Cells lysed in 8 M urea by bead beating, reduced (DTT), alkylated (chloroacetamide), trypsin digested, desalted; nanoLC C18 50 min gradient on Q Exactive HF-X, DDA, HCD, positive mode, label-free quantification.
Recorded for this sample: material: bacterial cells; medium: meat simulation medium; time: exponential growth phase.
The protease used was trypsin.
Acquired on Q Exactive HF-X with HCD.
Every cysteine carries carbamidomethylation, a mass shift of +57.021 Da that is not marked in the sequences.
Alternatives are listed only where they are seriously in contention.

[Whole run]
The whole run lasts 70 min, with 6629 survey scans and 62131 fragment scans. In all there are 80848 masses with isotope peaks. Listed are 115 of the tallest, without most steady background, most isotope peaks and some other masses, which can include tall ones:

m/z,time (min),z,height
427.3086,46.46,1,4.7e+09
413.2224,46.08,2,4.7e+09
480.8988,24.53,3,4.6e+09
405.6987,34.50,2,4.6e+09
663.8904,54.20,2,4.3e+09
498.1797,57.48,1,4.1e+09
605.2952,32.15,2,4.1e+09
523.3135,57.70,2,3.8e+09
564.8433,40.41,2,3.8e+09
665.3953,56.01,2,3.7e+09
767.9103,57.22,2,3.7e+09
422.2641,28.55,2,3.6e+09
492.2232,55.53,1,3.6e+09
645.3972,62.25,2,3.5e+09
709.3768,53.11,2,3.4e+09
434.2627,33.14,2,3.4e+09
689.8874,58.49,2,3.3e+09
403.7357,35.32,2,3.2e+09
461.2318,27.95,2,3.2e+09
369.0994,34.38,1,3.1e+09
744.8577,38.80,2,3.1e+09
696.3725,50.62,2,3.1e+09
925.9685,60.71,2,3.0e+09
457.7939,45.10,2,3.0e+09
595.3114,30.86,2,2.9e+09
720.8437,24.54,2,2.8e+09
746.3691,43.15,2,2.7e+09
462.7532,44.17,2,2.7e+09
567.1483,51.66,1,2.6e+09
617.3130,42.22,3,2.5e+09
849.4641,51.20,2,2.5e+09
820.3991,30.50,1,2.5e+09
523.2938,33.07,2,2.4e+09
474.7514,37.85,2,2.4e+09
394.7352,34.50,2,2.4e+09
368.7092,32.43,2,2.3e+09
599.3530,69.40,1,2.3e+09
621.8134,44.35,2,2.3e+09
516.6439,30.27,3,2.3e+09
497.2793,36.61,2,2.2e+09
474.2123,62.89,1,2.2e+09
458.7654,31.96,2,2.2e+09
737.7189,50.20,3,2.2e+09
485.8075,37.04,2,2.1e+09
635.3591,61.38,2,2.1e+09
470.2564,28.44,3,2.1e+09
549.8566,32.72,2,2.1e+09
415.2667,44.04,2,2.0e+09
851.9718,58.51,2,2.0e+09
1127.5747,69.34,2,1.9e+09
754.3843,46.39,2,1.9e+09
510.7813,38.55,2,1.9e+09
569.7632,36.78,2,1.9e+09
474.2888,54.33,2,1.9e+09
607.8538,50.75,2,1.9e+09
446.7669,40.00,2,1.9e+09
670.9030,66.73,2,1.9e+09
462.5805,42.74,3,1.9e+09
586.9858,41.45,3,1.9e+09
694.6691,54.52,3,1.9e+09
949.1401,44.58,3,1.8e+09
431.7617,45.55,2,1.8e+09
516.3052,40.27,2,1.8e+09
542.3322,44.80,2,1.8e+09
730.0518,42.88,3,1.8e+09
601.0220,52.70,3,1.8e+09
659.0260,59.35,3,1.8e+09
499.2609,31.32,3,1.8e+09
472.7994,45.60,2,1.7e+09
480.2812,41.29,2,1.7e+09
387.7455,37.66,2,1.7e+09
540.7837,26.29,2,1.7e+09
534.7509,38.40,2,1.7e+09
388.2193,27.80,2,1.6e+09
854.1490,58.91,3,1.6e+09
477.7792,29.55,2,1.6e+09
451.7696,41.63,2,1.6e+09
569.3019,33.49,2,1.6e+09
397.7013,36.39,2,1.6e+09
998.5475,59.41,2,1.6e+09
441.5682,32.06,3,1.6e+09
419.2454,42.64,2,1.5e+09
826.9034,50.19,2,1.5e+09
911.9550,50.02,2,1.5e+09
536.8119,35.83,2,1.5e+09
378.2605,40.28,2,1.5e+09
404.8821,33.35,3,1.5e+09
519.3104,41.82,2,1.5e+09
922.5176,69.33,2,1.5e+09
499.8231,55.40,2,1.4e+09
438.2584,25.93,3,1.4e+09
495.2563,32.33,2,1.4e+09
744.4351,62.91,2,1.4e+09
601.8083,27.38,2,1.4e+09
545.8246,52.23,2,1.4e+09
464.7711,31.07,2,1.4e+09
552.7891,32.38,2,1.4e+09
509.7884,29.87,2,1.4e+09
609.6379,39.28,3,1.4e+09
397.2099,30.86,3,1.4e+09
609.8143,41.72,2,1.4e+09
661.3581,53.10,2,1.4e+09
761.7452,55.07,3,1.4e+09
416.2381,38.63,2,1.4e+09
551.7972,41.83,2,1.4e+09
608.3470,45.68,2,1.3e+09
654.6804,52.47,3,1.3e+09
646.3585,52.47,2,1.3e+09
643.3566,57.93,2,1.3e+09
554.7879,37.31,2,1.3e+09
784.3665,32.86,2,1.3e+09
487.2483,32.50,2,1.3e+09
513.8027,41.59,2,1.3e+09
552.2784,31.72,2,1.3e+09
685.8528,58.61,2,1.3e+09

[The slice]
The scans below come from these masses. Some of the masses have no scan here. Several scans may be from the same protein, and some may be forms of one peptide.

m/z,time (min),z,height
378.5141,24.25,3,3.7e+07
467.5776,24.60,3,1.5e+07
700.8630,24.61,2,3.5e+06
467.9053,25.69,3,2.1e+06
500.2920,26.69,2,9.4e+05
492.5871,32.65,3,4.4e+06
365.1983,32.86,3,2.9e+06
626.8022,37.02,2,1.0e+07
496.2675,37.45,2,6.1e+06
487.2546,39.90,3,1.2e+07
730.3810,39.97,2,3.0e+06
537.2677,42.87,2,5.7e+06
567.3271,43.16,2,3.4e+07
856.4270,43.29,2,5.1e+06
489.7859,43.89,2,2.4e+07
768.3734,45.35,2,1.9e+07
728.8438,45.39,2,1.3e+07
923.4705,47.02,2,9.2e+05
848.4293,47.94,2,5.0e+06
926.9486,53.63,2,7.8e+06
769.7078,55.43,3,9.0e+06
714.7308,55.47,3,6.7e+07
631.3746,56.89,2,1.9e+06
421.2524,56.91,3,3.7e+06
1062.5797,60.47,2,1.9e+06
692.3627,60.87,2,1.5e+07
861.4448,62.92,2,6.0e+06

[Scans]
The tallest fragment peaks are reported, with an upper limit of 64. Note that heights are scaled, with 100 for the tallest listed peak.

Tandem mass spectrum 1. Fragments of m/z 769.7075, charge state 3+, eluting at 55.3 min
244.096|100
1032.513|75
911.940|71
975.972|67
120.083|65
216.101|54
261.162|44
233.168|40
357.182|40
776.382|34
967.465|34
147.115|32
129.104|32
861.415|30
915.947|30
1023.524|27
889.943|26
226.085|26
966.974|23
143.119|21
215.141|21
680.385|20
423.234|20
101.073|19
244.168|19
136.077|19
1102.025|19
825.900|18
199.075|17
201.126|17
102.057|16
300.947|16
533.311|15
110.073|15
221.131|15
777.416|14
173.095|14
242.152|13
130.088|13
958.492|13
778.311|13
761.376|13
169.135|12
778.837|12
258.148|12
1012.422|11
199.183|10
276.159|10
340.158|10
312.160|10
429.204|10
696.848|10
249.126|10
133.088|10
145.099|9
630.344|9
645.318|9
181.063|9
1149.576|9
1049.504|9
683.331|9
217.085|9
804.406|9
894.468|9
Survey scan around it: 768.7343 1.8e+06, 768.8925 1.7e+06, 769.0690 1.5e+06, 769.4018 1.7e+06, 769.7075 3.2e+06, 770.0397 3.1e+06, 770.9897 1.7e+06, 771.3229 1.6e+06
Peptide call: NELQTAEEYREYASSIFEK
Confidence in the match: high
Fragment ions: Q immonium = 101.073; E immonium = 102.057; F immonium = 120.083; y1-H2O = 129.104; y1-NH3 = 130.088; Y immonium = 136.077; internal TA-CO = 145.099; y1 = 147.115; internal TA = 173.095; internal SI = 201.126; a2 = 216.101; b2-H2O = 226.085; internal IF-CO = 233.168; internal LQ = 242.152; b2 = 244.096; y2-H2O = 258.148; internal IF = 261.162; y2 = 276.159; b3-NH3 = 340.158; b3 = 357.182; y3 = 423.234; y11 2+ = 696.848; y12 2+ = 761.376; y13 2+ = 825.900; y14 2+ = 861.415; y15 2+ = 911.940; y16-H2O 2+ = 966.974; y16-NH3 2+ = 967.465; y16 2+ = 975.972; y17 2+ = 1032.513

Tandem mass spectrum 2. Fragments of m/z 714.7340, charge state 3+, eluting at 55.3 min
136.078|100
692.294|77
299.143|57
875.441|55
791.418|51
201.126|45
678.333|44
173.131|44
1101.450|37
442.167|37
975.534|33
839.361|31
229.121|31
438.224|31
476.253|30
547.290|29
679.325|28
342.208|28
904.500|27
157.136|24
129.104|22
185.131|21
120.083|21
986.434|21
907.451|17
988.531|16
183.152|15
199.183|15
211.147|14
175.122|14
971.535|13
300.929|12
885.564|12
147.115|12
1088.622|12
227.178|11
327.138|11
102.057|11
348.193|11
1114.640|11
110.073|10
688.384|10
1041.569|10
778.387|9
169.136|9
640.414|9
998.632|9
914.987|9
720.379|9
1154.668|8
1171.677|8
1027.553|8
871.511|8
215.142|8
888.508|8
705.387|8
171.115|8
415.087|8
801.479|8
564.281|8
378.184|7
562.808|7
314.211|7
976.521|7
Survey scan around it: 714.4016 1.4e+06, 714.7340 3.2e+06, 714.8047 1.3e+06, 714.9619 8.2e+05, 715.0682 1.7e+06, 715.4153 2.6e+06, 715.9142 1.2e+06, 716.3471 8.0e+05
Peptide call: QKEAVIATEGPLLIMAGAGSGK via the M+1 peak
Confidence in the match: fairly high
Fragment ions: E immonium = 102.057; b2-H2O 2+ = 120.083; y1-H2O = 129.104; y1 = 147.115; y4 = 348.193; y6 = 476.253; y7 = 547.290; b11 2+ = 562.808; y8 = 678.333; y9 = 791.418; b18-H2O 2+ = 888.508; y10 = 904.500; b10 = 1027.553; y12 = 1114.640; y13 = 1171.677

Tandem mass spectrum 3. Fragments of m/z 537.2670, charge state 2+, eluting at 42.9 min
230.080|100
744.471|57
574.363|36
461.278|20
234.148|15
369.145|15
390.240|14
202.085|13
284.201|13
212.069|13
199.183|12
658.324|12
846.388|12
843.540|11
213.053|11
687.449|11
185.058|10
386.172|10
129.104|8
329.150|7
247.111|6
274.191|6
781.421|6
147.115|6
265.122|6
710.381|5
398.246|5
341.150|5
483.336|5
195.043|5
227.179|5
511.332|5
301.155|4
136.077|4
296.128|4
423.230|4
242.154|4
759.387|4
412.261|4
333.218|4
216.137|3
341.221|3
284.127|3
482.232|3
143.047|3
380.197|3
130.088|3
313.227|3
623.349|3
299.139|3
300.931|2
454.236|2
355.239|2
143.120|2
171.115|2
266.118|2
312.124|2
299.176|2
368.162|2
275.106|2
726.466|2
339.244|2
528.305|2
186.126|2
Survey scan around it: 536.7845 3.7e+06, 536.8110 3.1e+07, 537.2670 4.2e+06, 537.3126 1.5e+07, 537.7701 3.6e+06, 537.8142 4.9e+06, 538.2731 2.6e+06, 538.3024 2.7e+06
Peptide call: EYASSIFEK
Confidence in the match: fairly high
Fragment ions: y1-H2O = 129.104; y1-NH3 = 130.088; Y immonium = 136.077; y1 = 147.115; a2 = 265.122; b2-H2O = 275.106; y3 = 423.230; y5 = 623.349; y6 = 710.381; y7 = 781.421
Probable second peptide in the scan: DNVGIIAGVSK (2+), giving b2 = 230.080; y2 = 234.148; b3 = 329.150; y3 = 333.218; b4 = 386.172; y4 = 390.240; y5 = 461.278; y6 = 574.363; y7 = 687.449; y8 = 744.471; y9 = 843.540

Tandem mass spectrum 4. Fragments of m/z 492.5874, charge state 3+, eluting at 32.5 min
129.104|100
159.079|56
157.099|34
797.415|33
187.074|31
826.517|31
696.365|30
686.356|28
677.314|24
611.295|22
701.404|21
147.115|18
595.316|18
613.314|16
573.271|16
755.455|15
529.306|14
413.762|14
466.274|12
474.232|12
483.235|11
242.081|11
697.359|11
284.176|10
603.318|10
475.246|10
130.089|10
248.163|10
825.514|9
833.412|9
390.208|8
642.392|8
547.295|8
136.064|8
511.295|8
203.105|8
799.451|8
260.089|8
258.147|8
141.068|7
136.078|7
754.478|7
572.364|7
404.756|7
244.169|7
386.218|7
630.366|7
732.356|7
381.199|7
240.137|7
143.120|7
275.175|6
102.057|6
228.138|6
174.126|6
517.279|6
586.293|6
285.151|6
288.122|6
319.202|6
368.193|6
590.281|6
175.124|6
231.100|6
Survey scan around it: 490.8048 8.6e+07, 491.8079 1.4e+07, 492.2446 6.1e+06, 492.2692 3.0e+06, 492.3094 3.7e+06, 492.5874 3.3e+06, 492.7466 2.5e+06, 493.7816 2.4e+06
Peptide call: VSRDDLISGM[+15.9949]NPR
Confidence in the match: fairly high
Fragment ions: y1 = 175.124; y3 = 386.218; b5 = 573.271; y5 = 590.281; y6-CH4SO = 613.314; y6 = 677.314; b6 = 686.356
Probable second peptide in the scan: KEGLTITEQAEQK (3+), giving y1 = 147.115; b2 = 258.147; y2 = 275.175; b5 = 529.306; y5 = 603.318; b6 = 642.392; y7 = 833.412

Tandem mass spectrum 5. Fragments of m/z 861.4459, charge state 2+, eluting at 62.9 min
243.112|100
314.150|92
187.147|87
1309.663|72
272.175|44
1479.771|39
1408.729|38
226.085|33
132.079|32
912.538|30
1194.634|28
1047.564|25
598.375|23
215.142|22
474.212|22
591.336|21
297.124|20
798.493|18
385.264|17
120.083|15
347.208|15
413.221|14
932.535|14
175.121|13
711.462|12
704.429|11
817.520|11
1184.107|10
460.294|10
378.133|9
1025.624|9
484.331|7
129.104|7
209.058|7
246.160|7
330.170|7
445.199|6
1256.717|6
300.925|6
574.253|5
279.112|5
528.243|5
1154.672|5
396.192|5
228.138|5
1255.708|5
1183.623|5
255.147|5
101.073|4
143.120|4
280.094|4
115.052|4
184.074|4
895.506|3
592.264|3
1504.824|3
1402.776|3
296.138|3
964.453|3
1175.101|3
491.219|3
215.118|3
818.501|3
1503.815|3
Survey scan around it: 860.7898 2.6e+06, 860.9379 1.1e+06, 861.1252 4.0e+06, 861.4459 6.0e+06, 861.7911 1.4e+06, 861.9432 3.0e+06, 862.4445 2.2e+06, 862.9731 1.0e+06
Peptide call: NQAVDFDDLIMLTAR
Confidence in the match: high
Fragment ions: Q immonium = 101.073; F immonium = 120.083; y1 = 175.121; internal LT-CO = 187.147; a2 = 215.118; internal LT = 215.142; b2-NH3 = 226.085; b2 = 243.112; y2 = 246.160; b3-H2O = 296.138; b3-NH3 = 297.124; b3 = 314.150; y3 = 347.208; internal DFD = 378.133; b4-NH3 = 396.192; b4 = 413.221; y4 = 460.294; internal FDDL = 491.219; b5 = 528.243; y5 = 591.336; y6 = 704.429; y8 = 932.535; y9 = 1047.564; y10 = 1194.634; y11 = 1309.663; y12 = 1408.729; y13 = 1479.771

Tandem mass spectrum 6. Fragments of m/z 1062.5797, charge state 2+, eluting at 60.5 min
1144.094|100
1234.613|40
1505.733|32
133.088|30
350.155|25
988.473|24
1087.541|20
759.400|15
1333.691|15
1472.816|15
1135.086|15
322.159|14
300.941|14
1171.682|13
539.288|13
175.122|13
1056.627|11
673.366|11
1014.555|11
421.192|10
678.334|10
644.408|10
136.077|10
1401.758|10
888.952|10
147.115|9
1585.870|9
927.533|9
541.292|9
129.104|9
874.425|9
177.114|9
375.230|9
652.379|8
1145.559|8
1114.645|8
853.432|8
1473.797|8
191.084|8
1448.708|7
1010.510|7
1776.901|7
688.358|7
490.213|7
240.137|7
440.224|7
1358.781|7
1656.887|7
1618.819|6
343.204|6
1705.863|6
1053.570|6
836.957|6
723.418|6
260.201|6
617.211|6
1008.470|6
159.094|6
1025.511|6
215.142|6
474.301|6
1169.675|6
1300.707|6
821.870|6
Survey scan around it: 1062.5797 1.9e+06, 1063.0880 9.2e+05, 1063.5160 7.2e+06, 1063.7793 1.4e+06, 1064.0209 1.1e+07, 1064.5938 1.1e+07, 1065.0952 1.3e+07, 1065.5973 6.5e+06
Peptide call: [-17.0265]-QKEAVIATEGPLLIMAGAGSGK
Confidence in the match: fairly high
Fragment ions: y1-H2O = 129.104; y1 = 147.115; b2 = 240.137; b4 = 440.224; b5 = 539.288; b6 = 652.379; y8 = 678.334; b7 = 723.418; prec-H2O 2+ = 1053.570; y12 = 1114.645; y14 = 1300.707; y15 = 1401.758; y17 = 1585.870
Probable second peptide in the scan: YWASLGDVFVNDAFGTAHR (2+), giving y1 = 175.122; b2 = 350.155; b3 = 421.192; y5 = 541.292; y6 = 688.358; y7 = 759.400; y8 = 874.425; y9 = 988.473; y10 = 1087.541; y11 = 1234.613; y13 = 1448.708; y14 = 1505.733; y15 = 1618.819

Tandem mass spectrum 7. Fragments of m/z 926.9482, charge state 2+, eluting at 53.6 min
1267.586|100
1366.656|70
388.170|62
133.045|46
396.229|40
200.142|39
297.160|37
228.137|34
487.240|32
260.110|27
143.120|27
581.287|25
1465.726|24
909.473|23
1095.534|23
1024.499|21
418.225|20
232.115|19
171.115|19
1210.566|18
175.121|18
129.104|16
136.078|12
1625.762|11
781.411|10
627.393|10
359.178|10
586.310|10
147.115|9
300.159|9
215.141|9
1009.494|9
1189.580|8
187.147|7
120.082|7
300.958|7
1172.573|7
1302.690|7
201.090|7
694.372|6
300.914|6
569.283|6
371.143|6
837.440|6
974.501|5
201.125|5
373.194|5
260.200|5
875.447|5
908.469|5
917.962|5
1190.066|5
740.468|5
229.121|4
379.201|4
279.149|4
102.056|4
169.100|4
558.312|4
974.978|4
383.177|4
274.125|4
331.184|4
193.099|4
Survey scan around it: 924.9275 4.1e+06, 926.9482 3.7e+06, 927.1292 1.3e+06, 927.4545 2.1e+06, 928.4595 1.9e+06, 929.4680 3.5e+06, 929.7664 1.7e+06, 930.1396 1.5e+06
Peptide call: NLCVVGDADQSIYGWR
Confidence in the match: high
Fragment ions: C(cam) immonium = 133.045; Y immonium = 136.078; y1 = 175.121; a2 = 200.142; internal SI = 201.125; b2 = 228.137; internal CV-CO = 232.115; internal CV = 260.110; internal LC = 274.125; internal CVV = 359.178; b3-NH3 = 371.143; internal LCV = 373.194; b3 = 388.170; y3 = 418.225; b4 = 487.240; a5 = 558.312; b5-NH3 = 569.283; y4 = 581.287; b5 = 586.310; y5 = 694.372; y6 = 781.411; y7 = 909.473; y8 = 1024.499; y9 = 1095.534; y10 = 1210.566; y11 = 1267.586; y12 = 1366.656; y13 = 1465.726; y14 = 1625.762

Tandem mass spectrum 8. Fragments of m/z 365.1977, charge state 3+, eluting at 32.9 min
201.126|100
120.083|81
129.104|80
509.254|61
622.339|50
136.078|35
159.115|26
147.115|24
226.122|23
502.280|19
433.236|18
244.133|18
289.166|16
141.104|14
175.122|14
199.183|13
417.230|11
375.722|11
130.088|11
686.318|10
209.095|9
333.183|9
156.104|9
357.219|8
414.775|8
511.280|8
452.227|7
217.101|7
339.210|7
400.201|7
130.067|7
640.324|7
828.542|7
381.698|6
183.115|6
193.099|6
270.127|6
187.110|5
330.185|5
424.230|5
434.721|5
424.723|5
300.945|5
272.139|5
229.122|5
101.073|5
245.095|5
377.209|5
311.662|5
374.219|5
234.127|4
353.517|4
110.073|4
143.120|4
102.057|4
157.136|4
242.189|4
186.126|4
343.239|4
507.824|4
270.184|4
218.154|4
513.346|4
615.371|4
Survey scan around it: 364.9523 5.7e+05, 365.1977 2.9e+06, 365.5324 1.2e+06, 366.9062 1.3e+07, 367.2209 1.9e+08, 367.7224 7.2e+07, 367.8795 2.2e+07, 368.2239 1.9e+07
Peptide call: DIDKIGYNR
Confidence in the match: high
Fragment ions: Y immonium = 136.078; y1 = 175.122; a2 = 201.126; b2 = 229.122; y2-NH3 = 272.139; y2 = 289.166; internal IDK = 357.219; y6 2+ = 375.722; y7-H2O 2+ = 424.230; y7-NH3 2+ = 424.723; y7 2+ = 433.236; y3 = 452.227; y4 = 509.254; y5 = 622.339

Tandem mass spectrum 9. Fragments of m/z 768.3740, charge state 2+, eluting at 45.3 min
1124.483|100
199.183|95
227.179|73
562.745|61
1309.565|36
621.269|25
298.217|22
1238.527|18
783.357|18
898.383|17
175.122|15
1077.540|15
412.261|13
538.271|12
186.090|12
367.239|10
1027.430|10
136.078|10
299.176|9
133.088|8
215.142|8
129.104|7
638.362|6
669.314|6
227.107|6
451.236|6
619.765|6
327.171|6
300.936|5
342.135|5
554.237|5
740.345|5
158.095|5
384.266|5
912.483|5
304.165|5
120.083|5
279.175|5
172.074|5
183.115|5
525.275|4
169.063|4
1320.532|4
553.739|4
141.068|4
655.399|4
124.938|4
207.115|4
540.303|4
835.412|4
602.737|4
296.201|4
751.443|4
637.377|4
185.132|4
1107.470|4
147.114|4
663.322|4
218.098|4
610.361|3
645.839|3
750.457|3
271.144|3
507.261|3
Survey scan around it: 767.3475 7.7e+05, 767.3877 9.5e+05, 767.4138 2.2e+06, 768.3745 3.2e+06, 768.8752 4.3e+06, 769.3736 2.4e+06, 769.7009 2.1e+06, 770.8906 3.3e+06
Peptide call: LIANPEDNMSFER
Confidence in the match: high
Fragment ions: F immonium = 120.083; y1-NH3 = 158.095; y1 = 175.122; internal IA = 185.132; internal AN = 186.090; a2 = 199.183; internal PE = 227.107; b2 = 227.179; b3 = 298.217; internal IAN = 299.176; y2 = 304.165; internal PED = 342.135; a4 = 384.266; b4 = 412.261; y3 = 451.236; y4 = 538.271; y9-H2O 2+ = 553.739; y9-NH3 2+ = 554.237; y9 2+ = 562.745; a6 = 610.361; y10 2+ = 619.765; b6 = 638.362; y5 = 669.314; y6 = 783.357; y7 = 898.383; y8 = 1027.430; y9 = 1124.483; y10 = 1238.527; y11 = 1309.565

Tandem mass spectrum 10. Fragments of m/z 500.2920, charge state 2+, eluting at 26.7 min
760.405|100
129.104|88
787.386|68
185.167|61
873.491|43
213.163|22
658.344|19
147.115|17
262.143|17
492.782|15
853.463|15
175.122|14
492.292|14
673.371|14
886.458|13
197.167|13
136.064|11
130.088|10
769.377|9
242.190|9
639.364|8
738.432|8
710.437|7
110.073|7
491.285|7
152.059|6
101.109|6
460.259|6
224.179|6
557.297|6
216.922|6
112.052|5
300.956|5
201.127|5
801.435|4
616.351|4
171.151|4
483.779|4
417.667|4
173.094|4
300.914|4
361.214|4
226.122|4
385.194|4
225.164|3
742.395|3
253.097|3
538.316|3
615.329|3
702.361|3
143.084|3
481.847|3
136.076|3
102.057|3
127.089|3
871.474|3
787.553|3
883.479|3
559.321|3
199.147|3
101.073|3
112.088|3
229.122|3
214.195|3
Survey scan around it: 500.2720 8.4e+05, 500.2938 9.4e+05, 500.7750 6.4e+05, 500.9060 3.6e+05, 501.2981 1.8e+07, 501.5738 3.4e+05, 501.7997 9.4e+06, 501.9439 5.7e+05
Peptide call: RGIGPGTVDK
Confidence in the match: fairly high
Fragment ions: K immonium = 101.109; R-NH3 immonium = 112.088; y1-H2O = 129.104; y1-NH3 = 130.088; y1 = 147.115; y2 = 262.143; y3 = 361.214; prec-H2O 2+ = 491.285; b6 = 538.316; b7 = 639.364; a8 = 710.437; b8 = 738.432; b9 = 853.463

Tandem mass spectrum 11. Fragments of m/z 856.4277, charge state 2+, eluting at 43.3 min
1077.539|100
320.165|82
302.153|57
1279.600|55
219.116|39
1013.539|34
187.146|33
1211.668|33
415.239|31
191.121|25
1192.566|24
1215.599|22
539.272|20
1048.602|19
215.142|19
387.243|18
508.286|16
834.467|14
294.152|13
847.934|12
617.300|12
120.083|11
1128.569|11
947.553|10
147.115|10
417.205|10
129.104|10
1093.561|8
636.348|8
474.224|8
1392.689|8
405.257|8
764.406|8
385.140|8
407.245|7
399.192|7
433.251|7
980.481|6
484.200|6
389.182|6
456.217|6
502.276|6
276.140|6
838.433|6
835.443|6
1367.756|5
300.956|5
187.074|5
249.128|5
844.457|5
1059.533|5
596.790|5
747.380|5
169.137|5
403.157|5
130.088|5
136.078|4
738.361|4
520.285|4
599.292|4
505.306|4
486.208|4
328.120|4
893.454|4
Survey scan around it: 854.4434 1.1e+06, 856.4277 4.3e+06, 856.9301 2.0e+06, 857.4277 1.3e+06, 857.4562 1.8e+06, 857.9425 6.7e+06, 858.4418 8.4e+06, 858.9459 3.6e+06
Peptide call: AFTISDPSEQQTLM[+15.9949]K
Confidence in the match: high
Fragment ions: F immonium = 120.083; y1-H2O = 129.104; y1-NH3 = 130.088; y1 = 147.115; internal TI-CO = 187.146; a2 = 191.121; internal TI = 215.142; b2 = 219.116; internal FT = 249.128; y2-H2O = 276.140; y2 = 294.152; b3-H2O = 302.153; b3 = 320.165; a4 = 405.257; b4-H2O = 415.239; internal TISD = 417.205; b4 = 433.251; b5-H2O = 502.276; y4 = 508.286; b5 = 520.285; y9 2+ = 539.272; y10 2+ = 596.790; b6-H2O = 617.300; y5 = 636.348; y13-H2O 2+ = 738.361; y6-NH3 = 747.380; y6 = 764.406; y7 = 893.454; y8 = 980.481; y9-CH4SO = 1013.539; y9-H2O = 1059.533; y9 = 1077.539; y10-CH4SO = 1128.569; y10 = 1192.566; y11-CH4SO = 1215.599; y11 = 1279.600; y12 = 1392.689
Probable second peptide in the scan: ESEGVYTITLDTEKK (2+), giving y4 = 505.306; y7 = 834.467; y8 = 947.553; y9 = 1048.602; b10 = 1093.561; y10 = 1211.668; y12 = 1367.756

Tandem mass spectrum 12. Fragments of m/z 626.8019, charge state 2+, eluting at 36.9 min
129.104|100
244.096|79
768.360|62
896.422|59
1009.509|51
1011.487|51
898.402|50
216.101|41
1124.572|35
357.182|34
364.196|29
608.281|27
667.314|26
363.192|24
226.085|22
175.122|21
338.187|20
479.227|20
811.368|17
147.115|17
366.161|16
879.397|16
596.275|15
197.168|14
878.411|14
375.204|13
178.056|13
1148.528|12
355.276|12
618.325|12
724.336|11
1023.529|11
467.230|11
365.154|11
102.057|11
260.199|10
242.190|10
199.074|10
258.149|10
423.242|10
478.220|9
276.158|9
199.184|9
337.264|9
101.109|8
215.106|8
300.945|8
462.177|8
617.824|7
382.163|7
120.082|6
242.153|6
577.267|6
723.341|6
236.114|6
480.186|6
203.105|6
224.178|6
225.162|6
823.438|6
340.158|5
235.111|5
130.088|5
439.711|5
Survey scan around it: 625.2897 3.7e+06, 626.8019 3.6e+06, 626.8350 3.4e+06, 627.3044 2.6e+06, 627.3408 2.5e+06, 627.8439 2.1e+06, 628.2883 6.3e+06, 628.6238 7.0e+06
Peptide call: NELQTAEEYR
Confidence in the match: high
Fragment ions: E immonium = 102.057; y1 = 175.122; a2 = 216.101; b2-H2O = 226.085; internal LQ = 242.153; b2 = 244.096; y2 = 338.187; b3-NH3 = 340.158; b3 = 357.182; y7-H2O 2+ = 439.711; y3 = 467.230; y4 = 596.275; y5 = 667.314; y6 = 768.360; y7-H2O = 878.411; y7-NH3 = 879.397; y7 = 896.422; y8 = 1009.509
Probable second peptide in the scan: KLISSFSDAER (2+), giving b2 = 242.190; b3 = 355.276; y3 = 375.204; y5 = 577.267; y6 = 724.336; y7 = 811.368; y8 = 898.402; y9 = 1011.487; y10 = 1124.572

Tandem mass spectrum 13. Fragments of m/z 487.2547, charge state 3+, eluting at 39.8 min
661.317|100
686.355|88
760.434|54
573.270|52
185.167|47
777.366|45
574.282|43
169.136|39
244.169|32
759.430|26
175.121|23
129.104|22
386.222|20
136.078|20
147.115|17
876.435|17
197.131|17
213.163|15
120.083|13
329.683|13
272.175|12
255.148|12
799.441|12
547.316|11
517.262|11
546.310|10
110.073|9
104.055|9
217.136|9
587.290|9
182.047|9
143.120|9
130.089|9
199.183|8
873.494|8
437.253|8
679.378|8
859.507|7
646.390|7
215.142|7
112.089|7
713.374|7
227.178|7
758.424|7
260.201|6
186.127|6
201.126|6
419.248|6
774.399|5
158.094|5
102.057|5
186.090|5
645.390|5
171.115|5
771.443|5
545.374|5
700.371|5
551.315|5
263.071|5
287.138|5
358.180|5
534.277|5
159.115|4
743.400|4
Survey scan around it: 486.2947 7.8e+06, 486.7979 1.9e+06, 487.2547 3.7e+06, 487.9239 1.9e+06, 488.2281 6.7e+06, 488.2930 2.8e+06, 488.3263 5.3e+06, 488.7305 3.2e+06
Against scan 4, this peptide measures about 16.00 Da lighter. The peaks in common include that scan's b5, b6, y1 and y3. Moved by the same mass: scan 4's y5 to 574.282, y6 to 661.317.
Peptide call: VSRDDLISGMNPR
Confidence in the match: high
Fragment ions: M immonium = 104.055; R-NH3 immonium = 112.089; y1-NH3 = 158.094; a2 = 159.115; y1 = 175.121; y2-NH3 = 255.148; y2 = 272.175; b5 2+ = 287.138; y3 = 386.222; y4 = 517.262; b5 = 573.270; y5 = 574.282; y6 = 661.317; b6 = 686.355; a7 = 771.443; y7 = 774.399; b7 = 799.441

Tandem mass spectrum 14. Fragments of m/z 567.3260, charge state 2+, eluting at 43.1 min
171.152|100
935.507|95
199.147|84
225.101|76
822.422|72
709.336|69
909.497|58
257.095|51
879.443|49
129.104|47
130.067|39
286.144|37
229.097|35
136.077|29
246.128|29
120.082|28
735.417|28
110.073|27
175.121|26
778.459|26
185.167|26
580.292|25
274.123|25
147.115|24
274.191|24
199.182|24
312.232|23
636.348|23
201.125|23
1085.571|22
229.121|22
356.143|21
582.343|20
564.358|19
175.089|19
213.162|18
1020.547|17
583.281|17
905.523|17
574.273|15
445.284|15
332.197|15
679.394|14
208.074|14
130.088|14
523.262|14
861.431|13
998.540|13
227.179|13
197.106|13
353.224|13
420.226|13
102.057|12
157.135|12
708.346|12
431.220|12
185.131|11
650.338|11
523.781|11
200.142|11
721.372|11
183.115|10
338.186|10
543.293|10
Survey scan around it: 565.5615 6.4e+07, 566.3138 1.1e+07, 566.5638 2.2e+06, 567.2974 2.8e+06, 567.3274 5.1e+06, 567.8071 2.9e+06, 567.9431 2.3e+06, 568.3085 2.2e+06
Peptide call: VVLLEQNYR
Confidence in the match: high
Fragment ions: E immonium = 102.057; Y immonium = 136.077; a2 = 171.152; y1 = 175.121; b2 = 199.147; b3 = 312.232; y2 = 338.186; y4 = 580.292; y5 = 709.336; b7-H2O = 778.459; y6 = 822.422; y7 = 935.507

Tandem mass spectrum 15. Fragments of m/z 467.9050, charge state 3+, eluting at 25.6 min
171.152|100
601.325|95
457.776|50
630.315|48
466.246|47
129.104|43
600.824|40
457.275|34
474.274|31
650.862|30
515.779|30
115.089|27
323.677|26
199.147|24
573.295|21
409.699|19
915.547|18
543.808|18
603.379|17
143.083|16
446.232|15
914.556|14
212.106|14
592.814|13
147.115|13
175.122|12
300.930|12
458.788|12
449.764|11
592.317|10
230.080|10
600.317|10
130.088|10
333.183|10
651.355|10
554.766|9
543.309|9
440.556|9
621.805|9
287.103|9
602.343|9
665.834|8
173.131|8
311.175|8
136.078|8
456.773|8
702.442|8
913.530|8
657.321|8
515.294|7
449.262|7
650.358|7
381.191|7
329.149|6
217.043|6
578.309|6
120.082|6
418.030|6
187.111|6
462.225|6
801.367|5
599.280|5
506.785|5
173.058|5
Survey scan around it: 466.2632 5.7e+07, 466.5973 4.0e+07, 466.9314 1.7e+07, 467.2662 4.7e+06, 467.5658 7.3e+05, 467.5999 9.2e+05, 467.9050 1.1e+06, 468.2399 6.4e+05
Peptide call: AANDVIGN[+0.9840]NSNRR
Confidence in the match: fairly high
Alternative assignments: AANDVIGNN[+0.9840]SNRR - very low
Same sequence; the site is what is uncertain.
Fragment ions (first sequence): a2 = 115.089; b2 = 143.083; y1 = 175.122; internal GN[+0.9840]N = 287.103; y5 2+ = 323.677; internal NDV = 329.149; y6 2+ = 381.191; y7 2+ = 409.699; prec-NH3 3+ = 462.225; y8 2+ = 466.246; y9 2+ = 515.779; y10 2+ = 573.295; y11-NH3 2+ = 621.805; y11 2+ = 630.315; y12-NH3 2+ = 657.321; y12 2+ = 665.834; y7-NH3 = 801.367

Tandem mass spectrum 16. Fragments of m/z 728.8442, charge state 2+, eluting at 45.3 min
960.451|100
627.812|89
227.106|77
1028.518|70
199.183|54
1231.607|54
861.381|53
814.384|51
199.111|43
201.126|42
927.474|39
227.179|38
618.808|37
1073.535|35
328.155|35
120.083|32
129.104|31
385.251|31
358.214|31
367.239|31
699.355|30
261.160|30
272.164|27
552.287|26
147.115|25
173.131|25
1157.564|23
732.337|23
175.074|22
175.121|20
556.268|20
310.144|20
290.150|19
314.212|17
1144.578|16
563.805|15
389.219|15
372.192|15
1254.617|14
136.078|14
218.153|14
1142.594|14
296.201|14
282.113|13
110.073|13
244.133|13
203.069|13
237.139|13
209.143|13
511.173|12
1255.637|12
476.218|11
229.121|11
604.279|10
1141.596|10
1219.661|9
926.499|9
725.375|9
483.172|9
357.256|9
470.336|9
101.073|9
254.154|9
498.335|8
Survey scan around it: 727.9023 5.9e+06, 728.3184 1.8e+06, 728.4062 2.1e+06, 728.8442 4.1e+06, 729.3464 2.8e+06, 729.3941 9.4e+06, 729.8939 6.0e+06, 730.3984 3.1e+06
Peptide call: DSPETLDFYQNK
Confidence in the match: high
Fragment ions: Q immonium = 101.073; F immonium = 120.083; y1-H2O = 129.104; Y immonium = 136.078; y1 = 147.115; a2 = 175.074; b2 = 203.069; y2-NH3 = 244.133; y2 = 261.160; b3-H2O = 282.113; internal PET-H2O = 310.144; internal PET = 328.155; y3-NH3 = 372.192; y3 = 389.219; y4 = 552.287; internal PETLD = 556.268; y10-H2O 2+ = 618.808; y10 2+ = 627.812; y5 = 699.355; y6 = 814.384; y7 = 927.474; y8 = 1028.518; y9 = 1157.564; y10 = 1254.617
Probable second peptide in the scan: LLSAIVEQQADDR (2+), giving y1 = 175.121; b2 = 227.179; y2 = 290.150; b3 = 314.212; b4 = 385.251; y4 = 476.218; b5 = 498.335; y5 = 604.279; y6 = 732.337; y7 = 861.381; y8 = 960.451; y9 = 1073.535; y10 = 1144.578; y11 = 1231.607

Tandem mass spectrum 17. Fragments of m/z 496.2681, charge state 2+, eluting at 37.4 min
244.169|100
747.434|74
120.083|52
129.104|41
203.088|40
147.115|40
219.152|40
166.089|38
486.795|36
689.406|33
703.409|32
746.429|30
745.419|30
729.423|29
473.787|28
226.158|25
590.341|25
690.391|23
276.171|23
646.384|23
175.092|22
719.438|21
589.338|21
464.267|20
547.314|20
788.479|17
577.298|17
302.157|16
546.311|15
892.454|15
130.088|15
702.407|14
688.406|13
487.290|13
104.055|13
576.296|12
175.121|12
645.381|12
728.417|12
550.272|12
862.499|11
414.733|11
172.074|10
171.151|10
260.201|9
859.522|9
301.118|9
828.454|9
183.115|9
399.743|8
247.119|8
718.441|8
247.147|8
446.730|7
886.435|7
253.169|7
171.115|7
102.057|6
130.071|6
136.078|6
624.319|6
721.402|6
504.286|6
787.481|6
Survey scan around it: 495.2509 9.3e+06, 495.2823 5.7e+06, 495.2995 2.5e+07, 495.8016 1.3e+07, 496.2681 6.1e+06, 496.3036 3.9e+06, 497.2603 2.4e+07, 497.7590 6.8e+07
Peptide call: VM[+15.9949]EENLLK
Confidence in the match: medium
Fragment ions: E immonium = 102.057; M immonium = 104.055; y1-H2O = 129.104; y1-NH3 = 130.088; y1 = 147.115; b2-CH4SO = 183.115; y4 2+ = 244.169; y2 = 260.201; y7-CH4SO 2+ = 414.733; y7 2+ = 446.730; prec-CH4SO 2+ = 464.267; y6 = 745.419; y7-CH4SO = 828.454; y7 = 892.454

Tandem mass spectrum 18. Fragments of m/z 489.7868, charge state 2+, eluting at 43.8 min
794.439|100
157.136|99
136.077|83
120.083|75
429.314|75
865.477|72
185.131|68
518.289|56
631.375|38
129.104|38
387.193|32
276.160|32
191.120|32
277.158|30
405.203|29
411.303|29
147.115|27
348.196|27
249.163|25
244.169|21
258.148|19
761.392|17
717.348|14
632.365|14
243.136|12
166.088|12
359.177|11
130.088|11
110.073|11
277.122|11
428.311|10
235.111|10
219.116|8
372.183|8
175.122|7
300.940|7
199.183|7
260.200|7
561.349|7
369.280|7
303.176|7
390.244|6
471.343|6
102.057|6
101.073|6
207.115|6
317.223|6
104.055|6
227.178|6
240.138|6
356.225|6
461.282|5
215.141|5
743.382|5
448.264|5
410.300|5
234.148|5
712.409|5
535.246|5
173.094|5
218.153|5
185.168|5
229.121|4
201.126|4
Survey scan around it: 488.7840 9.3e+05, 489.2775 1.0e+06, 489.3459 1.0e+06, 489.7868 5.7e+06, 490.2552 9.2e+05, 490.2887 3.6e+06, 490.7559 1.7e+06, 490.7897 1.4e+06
Peptide call: IAYLIEEK
Confidence in the match: high
Fragment ions: E immonium = 102.057; y1-H2O = 129.104; y1-NH3 = 130.088; Y immonium = 136.077; y1 = 147.115; a2 = 157.136; b2 = 185.131; internal LI-CO = 199.183; internal AY-CO = 207.115; internal IE-CO = 215.141; internal LI = 227.178; internal AY = 235.111; internal IE = 243.136; internal YL-CO = 249.163; y2-H2O = 258.148; y2 = 276.160; internal YL = 277.158; b3 = 348.196; internal LIE = 356.225; internal IEE = 372.183; y3-H2O = 387.193; internal YLI = 390.244; y3 = 405.203; b4 = 461.282; y4 = 518.289; y5 = 631.375; y6 = 794.439; y7 = 865.477

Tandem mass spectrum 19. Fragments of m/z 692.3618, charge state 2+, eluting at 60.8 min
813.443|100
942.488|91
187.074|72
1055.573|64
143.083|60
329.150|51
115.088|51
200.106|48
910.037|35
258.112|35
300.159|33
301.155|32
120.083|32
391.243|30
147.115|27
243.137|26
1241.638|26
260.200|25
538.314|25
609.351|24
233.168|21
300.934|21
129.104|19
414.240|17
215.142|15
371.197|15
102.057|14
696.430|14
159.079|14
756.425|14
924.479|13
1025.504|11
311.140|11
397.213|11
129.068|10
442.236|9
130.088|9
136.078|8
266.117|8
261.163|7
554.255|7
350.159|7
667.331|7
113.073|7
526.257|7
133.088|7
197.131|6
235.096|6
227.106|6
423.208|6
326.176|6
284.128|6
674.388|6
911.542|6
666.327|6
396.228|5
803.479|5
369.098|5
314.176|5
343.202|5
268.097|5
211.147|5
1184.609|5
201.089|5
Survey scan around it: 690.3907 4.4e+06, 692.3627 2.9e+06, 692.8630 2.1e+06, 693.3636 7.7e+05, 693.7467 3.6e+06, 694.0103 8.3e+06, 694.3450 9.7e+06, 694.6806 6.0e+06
Peptide call: AAGELEGFAFMLK
Confidence in the match: high
Fragment ions: E immonium = 102.057; a2 = 115.088; F immonium = 120.083; internal AG = 129.068; y1-H2O = 129.104; y1-NH3 = 130.088; b2 = 143.083; y1 = 147.115; internal GE-CO = 159.079; internal GE = 187.074; b3 = 200.106; internal EL-CO = 215.142; internal EL = 243.137; internal AGE = 258.112; y2 = 260.200; internal GEL = 300.159; a4 = 301.155; b4-H2O = 311.140; b4 = 329.150; internal AFM = 350.159; internal AGEL = 371.197; y3 = 391.243; a5 = 414.240; internal GFAF = 423.208; b5 = 442.236; y4 = 538.314; y5 = 609.351; y6 = 756.425; y7 = 813.443; y8-H2O = 924.479; y8 = 942.488; y9 = 1055.573; y10 = 1184.609; y11 = 1241.638

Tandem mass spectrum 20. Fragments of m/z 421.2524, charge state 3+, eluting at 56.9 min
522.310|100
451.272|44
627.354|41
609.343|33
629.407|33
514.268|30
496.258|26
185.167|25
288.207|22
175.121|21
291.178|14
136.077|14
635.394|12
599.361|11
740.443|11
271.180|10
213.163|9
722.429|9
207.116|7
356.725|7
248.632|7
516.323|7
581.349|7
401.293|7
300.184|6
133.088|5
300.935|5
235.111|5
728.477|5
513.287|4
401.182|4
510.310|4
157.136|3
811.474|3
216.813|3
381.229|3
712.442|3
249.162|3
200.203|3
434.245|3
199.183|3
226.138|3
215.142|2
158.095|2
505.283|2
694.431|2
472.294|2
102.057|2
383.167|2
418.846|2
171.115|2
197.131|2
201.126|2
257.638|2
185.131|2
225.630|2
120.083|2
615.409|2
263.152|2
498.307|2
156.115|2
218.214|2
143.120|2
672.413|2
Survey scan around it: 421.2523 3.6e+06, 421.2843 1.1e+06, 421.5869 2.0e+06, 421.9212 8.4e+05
Peptide call: EIRDILAYLR
Confidence in the match: high
Fragment ions: a1 = 102.057; Y immonium = 136.077; internal LA-CO = 157.136; y1-NH3 = 158.095; y1 = 175.121; internal LA = 185.131; internal AY-CO = 207.116; a2 = 215.142; y3 2+ = 226.138; internal AY = 235.111; b4-H2O 2+ = 248.632; b4 2+ = 257.638; y2-NH3 = 271.180; y2 = 288.207; b3-H2O = 381.229; y3-NH3 = 434.245; y3 = 451.272; b4-H2O = 496.258; internal IRDI = 498.307; y4-NH3 = 505.283; y8 2+ = 510.310; b4 = 514.268; y4 = 522.310; a5 = 599.361; b5-H2O = 609.343; b5 = 627.354; y5 = 635.394; a6 = 712.442; b6-H2O = 722.429; b6 = 740.443; b7 = 811.474

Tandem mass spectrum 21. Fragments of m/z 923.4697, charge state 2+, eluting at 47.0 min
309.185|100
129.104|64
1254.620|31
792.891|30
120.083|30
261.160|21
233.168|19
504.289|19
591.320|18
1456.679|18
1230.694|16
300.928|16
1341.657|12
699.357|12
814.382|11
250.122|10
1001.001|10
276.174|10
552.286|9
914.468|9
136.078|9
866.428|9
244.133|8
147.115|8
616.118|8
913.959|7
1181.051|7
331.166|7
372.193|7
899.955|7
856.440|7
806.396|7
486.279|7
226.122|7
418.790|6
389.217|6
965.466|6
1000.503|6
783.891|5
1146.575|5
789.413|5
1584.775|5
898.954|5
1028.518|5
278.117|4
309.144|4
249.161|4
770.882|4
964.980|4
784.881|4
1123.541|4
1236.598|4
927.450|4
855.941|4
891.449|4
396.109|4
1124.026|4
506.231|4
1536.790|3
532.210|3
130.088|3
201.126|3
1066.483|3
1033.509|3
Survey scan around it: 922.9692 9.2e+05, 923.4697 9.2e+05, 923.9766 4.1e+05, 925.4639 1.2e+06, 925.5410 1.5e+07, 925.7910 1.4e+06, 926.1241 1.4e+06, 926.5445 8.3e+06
Peptide call: LFKDSPETLDFYQNK via the M+1 peak
Confidence in the match: high
Fragment ions: F immonium = 120.083; y1-H2O = 129.104; y1-NH3 = 130.088; Y immonium = 136.078; y1 = 147.115; a2 = 233.168; y2-NH3 = 244.133; b2 = 261.160; internal FK = 276.174; internal KDS = 331.166; y3-NH3 = 372.193; y3 = 389.217; b4-H2O = 486.279; b4 = 504.289; y4 = 552.286; b5 = 591.320; y5 = 699.357; b13-H2O 2+ = 783.891; b13 2+ = 792.891; y6 = 814.382; y14 2+ = 866.428; prec-H2O 2+ = 913.959; prec-NH3 2+ = 914.468; y7 = 927.450; y8 = 1028.518; b10 = 1146.575; y10-H2O = 1236.598; y10 = 1254.620; y11 = 1341.657; b12 = 1456.679; b13 = 1584.775

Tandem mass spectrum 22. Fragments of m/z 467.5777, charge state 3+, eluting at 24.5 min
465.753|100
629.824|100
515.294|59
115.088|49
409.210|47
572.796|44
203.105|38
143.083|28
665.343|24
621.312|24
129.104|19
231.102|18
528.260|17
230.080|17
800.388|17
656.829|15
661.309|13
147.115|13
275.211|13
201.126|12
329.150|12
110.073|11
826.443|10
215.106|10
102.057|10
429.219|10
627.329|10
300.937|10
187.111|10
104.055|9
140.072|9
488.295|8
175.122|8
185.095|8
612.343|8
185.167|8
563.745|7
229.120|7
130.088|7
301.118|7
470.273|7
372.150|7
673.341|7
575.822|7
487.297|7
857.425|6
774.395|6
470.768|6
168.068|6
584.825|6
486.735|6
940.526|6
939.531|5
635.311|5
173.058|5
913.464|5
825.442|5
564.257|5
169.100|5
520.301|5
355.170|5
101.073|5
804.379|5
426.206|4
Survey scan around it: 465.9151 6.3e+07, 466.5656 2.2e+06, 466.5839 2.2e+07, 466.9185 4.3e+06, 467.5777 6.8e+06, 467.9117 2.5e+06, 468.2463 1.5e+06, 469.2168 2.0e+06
Against scan 15, this peptide measures about 0.98 Da lighter. Shared peaks include that scan's b2 and y1. Moved by the same mass, divided by the ion's charge: scan 15's y7 2+ to 409.210, y8 2+ to 465.753, y10 2+ to 572.796, y11 2+ to 629.824, y12 2+ to 665.343.
Peptide call: AANDVIGNNSNRR
Confidence in the match: high
Fragment ions: a2 = 115.088; b2 = 143.083; y1 = 175.122; internal DV-CO = 187.111; internal DV = 215.106; internal ND = 230.080; internal AND = 301.118; internal NDV = 329.150; y7 2+ = 409.210; y8 2+ = 465.753; y10 2+ = 572.796; y11-NH3 2+ = 621.312; y11 2+ = 629.824; y12-NH3 2+ = 656.829; y12 2+ = 665.343; y7-NH3 = 800.388; y8-NH3 = 913.464

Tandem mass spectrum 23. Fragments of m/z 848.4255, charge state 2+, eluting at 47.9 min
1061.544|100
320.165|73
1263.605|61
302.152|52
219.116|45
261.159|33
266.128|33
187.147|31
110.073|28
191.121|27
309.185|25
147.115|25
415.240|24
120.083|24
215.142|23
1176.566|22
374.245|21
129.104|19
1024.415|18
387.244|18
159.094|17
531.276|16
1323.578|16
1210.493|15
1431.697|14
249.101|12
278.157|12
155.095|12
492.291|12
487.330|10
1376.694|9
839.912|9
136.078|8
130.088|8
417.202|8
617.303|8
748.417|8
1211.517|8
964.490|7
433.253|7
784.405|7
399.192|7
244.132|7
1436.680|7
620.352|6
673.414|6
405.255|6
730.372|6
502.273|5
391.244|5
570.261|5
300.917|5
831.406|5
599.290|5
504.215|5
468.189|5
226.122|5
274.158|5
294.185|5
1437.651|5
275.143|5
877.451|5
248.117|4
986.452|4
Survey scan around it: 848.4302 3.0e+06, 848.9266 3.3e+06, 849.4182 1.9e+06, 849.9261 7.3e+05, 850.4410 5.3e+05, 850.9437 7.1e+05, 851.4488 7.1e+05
Relative to scan 11, this peptide measures about 16.00 Da lighter. The peaks in common include that scan's b2, b3, b4 and y1. Moved by the same mass: that scan's y4 to 492.291, y5 to 620.352, y6 to 748.417, y7 to 877.451, y8 to 964.490.
Peptide call: AFTISDPSEQQTLMK
Confidence in the match: high
Fragment ions: F immonium = 120.083; y1-H2O = 129.104; y1-NH3 = 130.088; y1 = 147.115; internal TI-CO = 187.147; a2 = 191.121; internal TI = 215.142; b2 = 219.116; y2 = 278.157; b3-H2O = 302.152; b3 = 320.165; y3 = 391.244; a4 = 405.255; b4-H2O = 415.240; internal TISD = 417.202; b4 = 433.253; y4 = 492.291; b5-H2O = 502.273; y9 2+ = 531.276; internal PSEQQ = 570.261; b6-H2O = 617.303; y5 = 620.352; y13-H2O 2+ = 730.372; y6 = 748.417; prec-NH3 2+ = 839.912; y7 = 877.451; y8 = 964.490; y9 = 1061.544; y10 = 1176.566; y11 = 1263.605; y12 = 1376.694

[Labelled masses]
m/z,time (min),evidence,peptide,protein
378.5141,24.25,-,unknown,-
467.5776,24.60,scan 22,AANDVIGNNSNRR,pcrA
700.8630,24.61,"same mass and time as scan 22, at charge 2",AANDVIGNNSNRR,pcrA
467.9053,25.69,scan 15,AANDVIGN[+0.9840]NSNRR (site uncertain),pcrA
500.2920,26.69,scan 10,RGIGPGTVDK,pcrA
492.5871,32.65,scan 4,VSRDDLISGM[+15.9949]NPR,pcrA
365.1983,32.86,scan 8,DIDKIGYNR,pcrA
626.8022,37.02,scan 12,NELQTAEEYR,pcrA
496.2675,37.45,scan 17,VM[+15.9949]EENLLK (uncertain),"pcrA, if the peptide is right"
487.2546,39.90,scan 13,VSRDDLISGMNPR,pcrA
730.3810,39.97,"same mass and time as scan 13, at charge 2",VSRDDLISGMNPR,pcrA
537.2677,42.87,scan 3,EYASSIFEK,pcrA
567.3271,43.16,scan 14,VVLLEQNYR,pcrA
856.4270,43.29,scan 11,AFTISDPSEQQTLM[+15.9949]K,pcrA
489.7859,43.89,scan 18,IAYLIEEK,pcrA
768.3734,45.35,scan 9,LIANPEDNMSFER,pcrA
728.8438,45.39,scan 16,DSPETLDFYQNK,pcrA
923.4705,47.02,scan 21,LFKDSPETLDFYQNK via the M+1 peak,pcrA
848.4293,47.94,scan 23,AFTISDPSEQQTLMK,pcrA
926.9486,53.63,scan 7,NLCVVGDADQSIYGWR,pcrA
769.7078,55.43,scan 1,NELQTAEEYREYASSIFEK,pcrA
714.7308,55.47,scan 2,QKEAVIATEGPLLIMAGAGSGK via the M+1 peak,pcrA
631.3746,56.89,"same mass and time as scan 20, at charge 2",EIRDILAYLR,pcrA
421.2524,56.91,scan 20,EIRDILAYLR,pcrA
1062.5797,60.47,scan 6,[-17.0265]-QKEAVIATEGPLLIMAGAGSGK,pcrA
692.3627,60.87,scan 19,AAGELEGFAFMLK,pcrA
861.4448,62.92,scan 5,NQAVDFDDLIMLTAR,pcrA

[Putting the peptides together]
- Scans 1, 2, 3, 4, 5, 6, 7, 8, 9, 10, 11, 12, 13, 14, 15, 16, 18, 19, 20, 21, 22 and 23: 18 peptides of ATP-dependent DNA helicase (pcrA, A0AAW9K382). These scans cover residues 2-36, 44-51, 102-125, 152-170, 186-215, 244-259, 278-286, 294-306, 390-412, 419-428 and 456-468 of its 748 residues. Scan 17 may belong here too.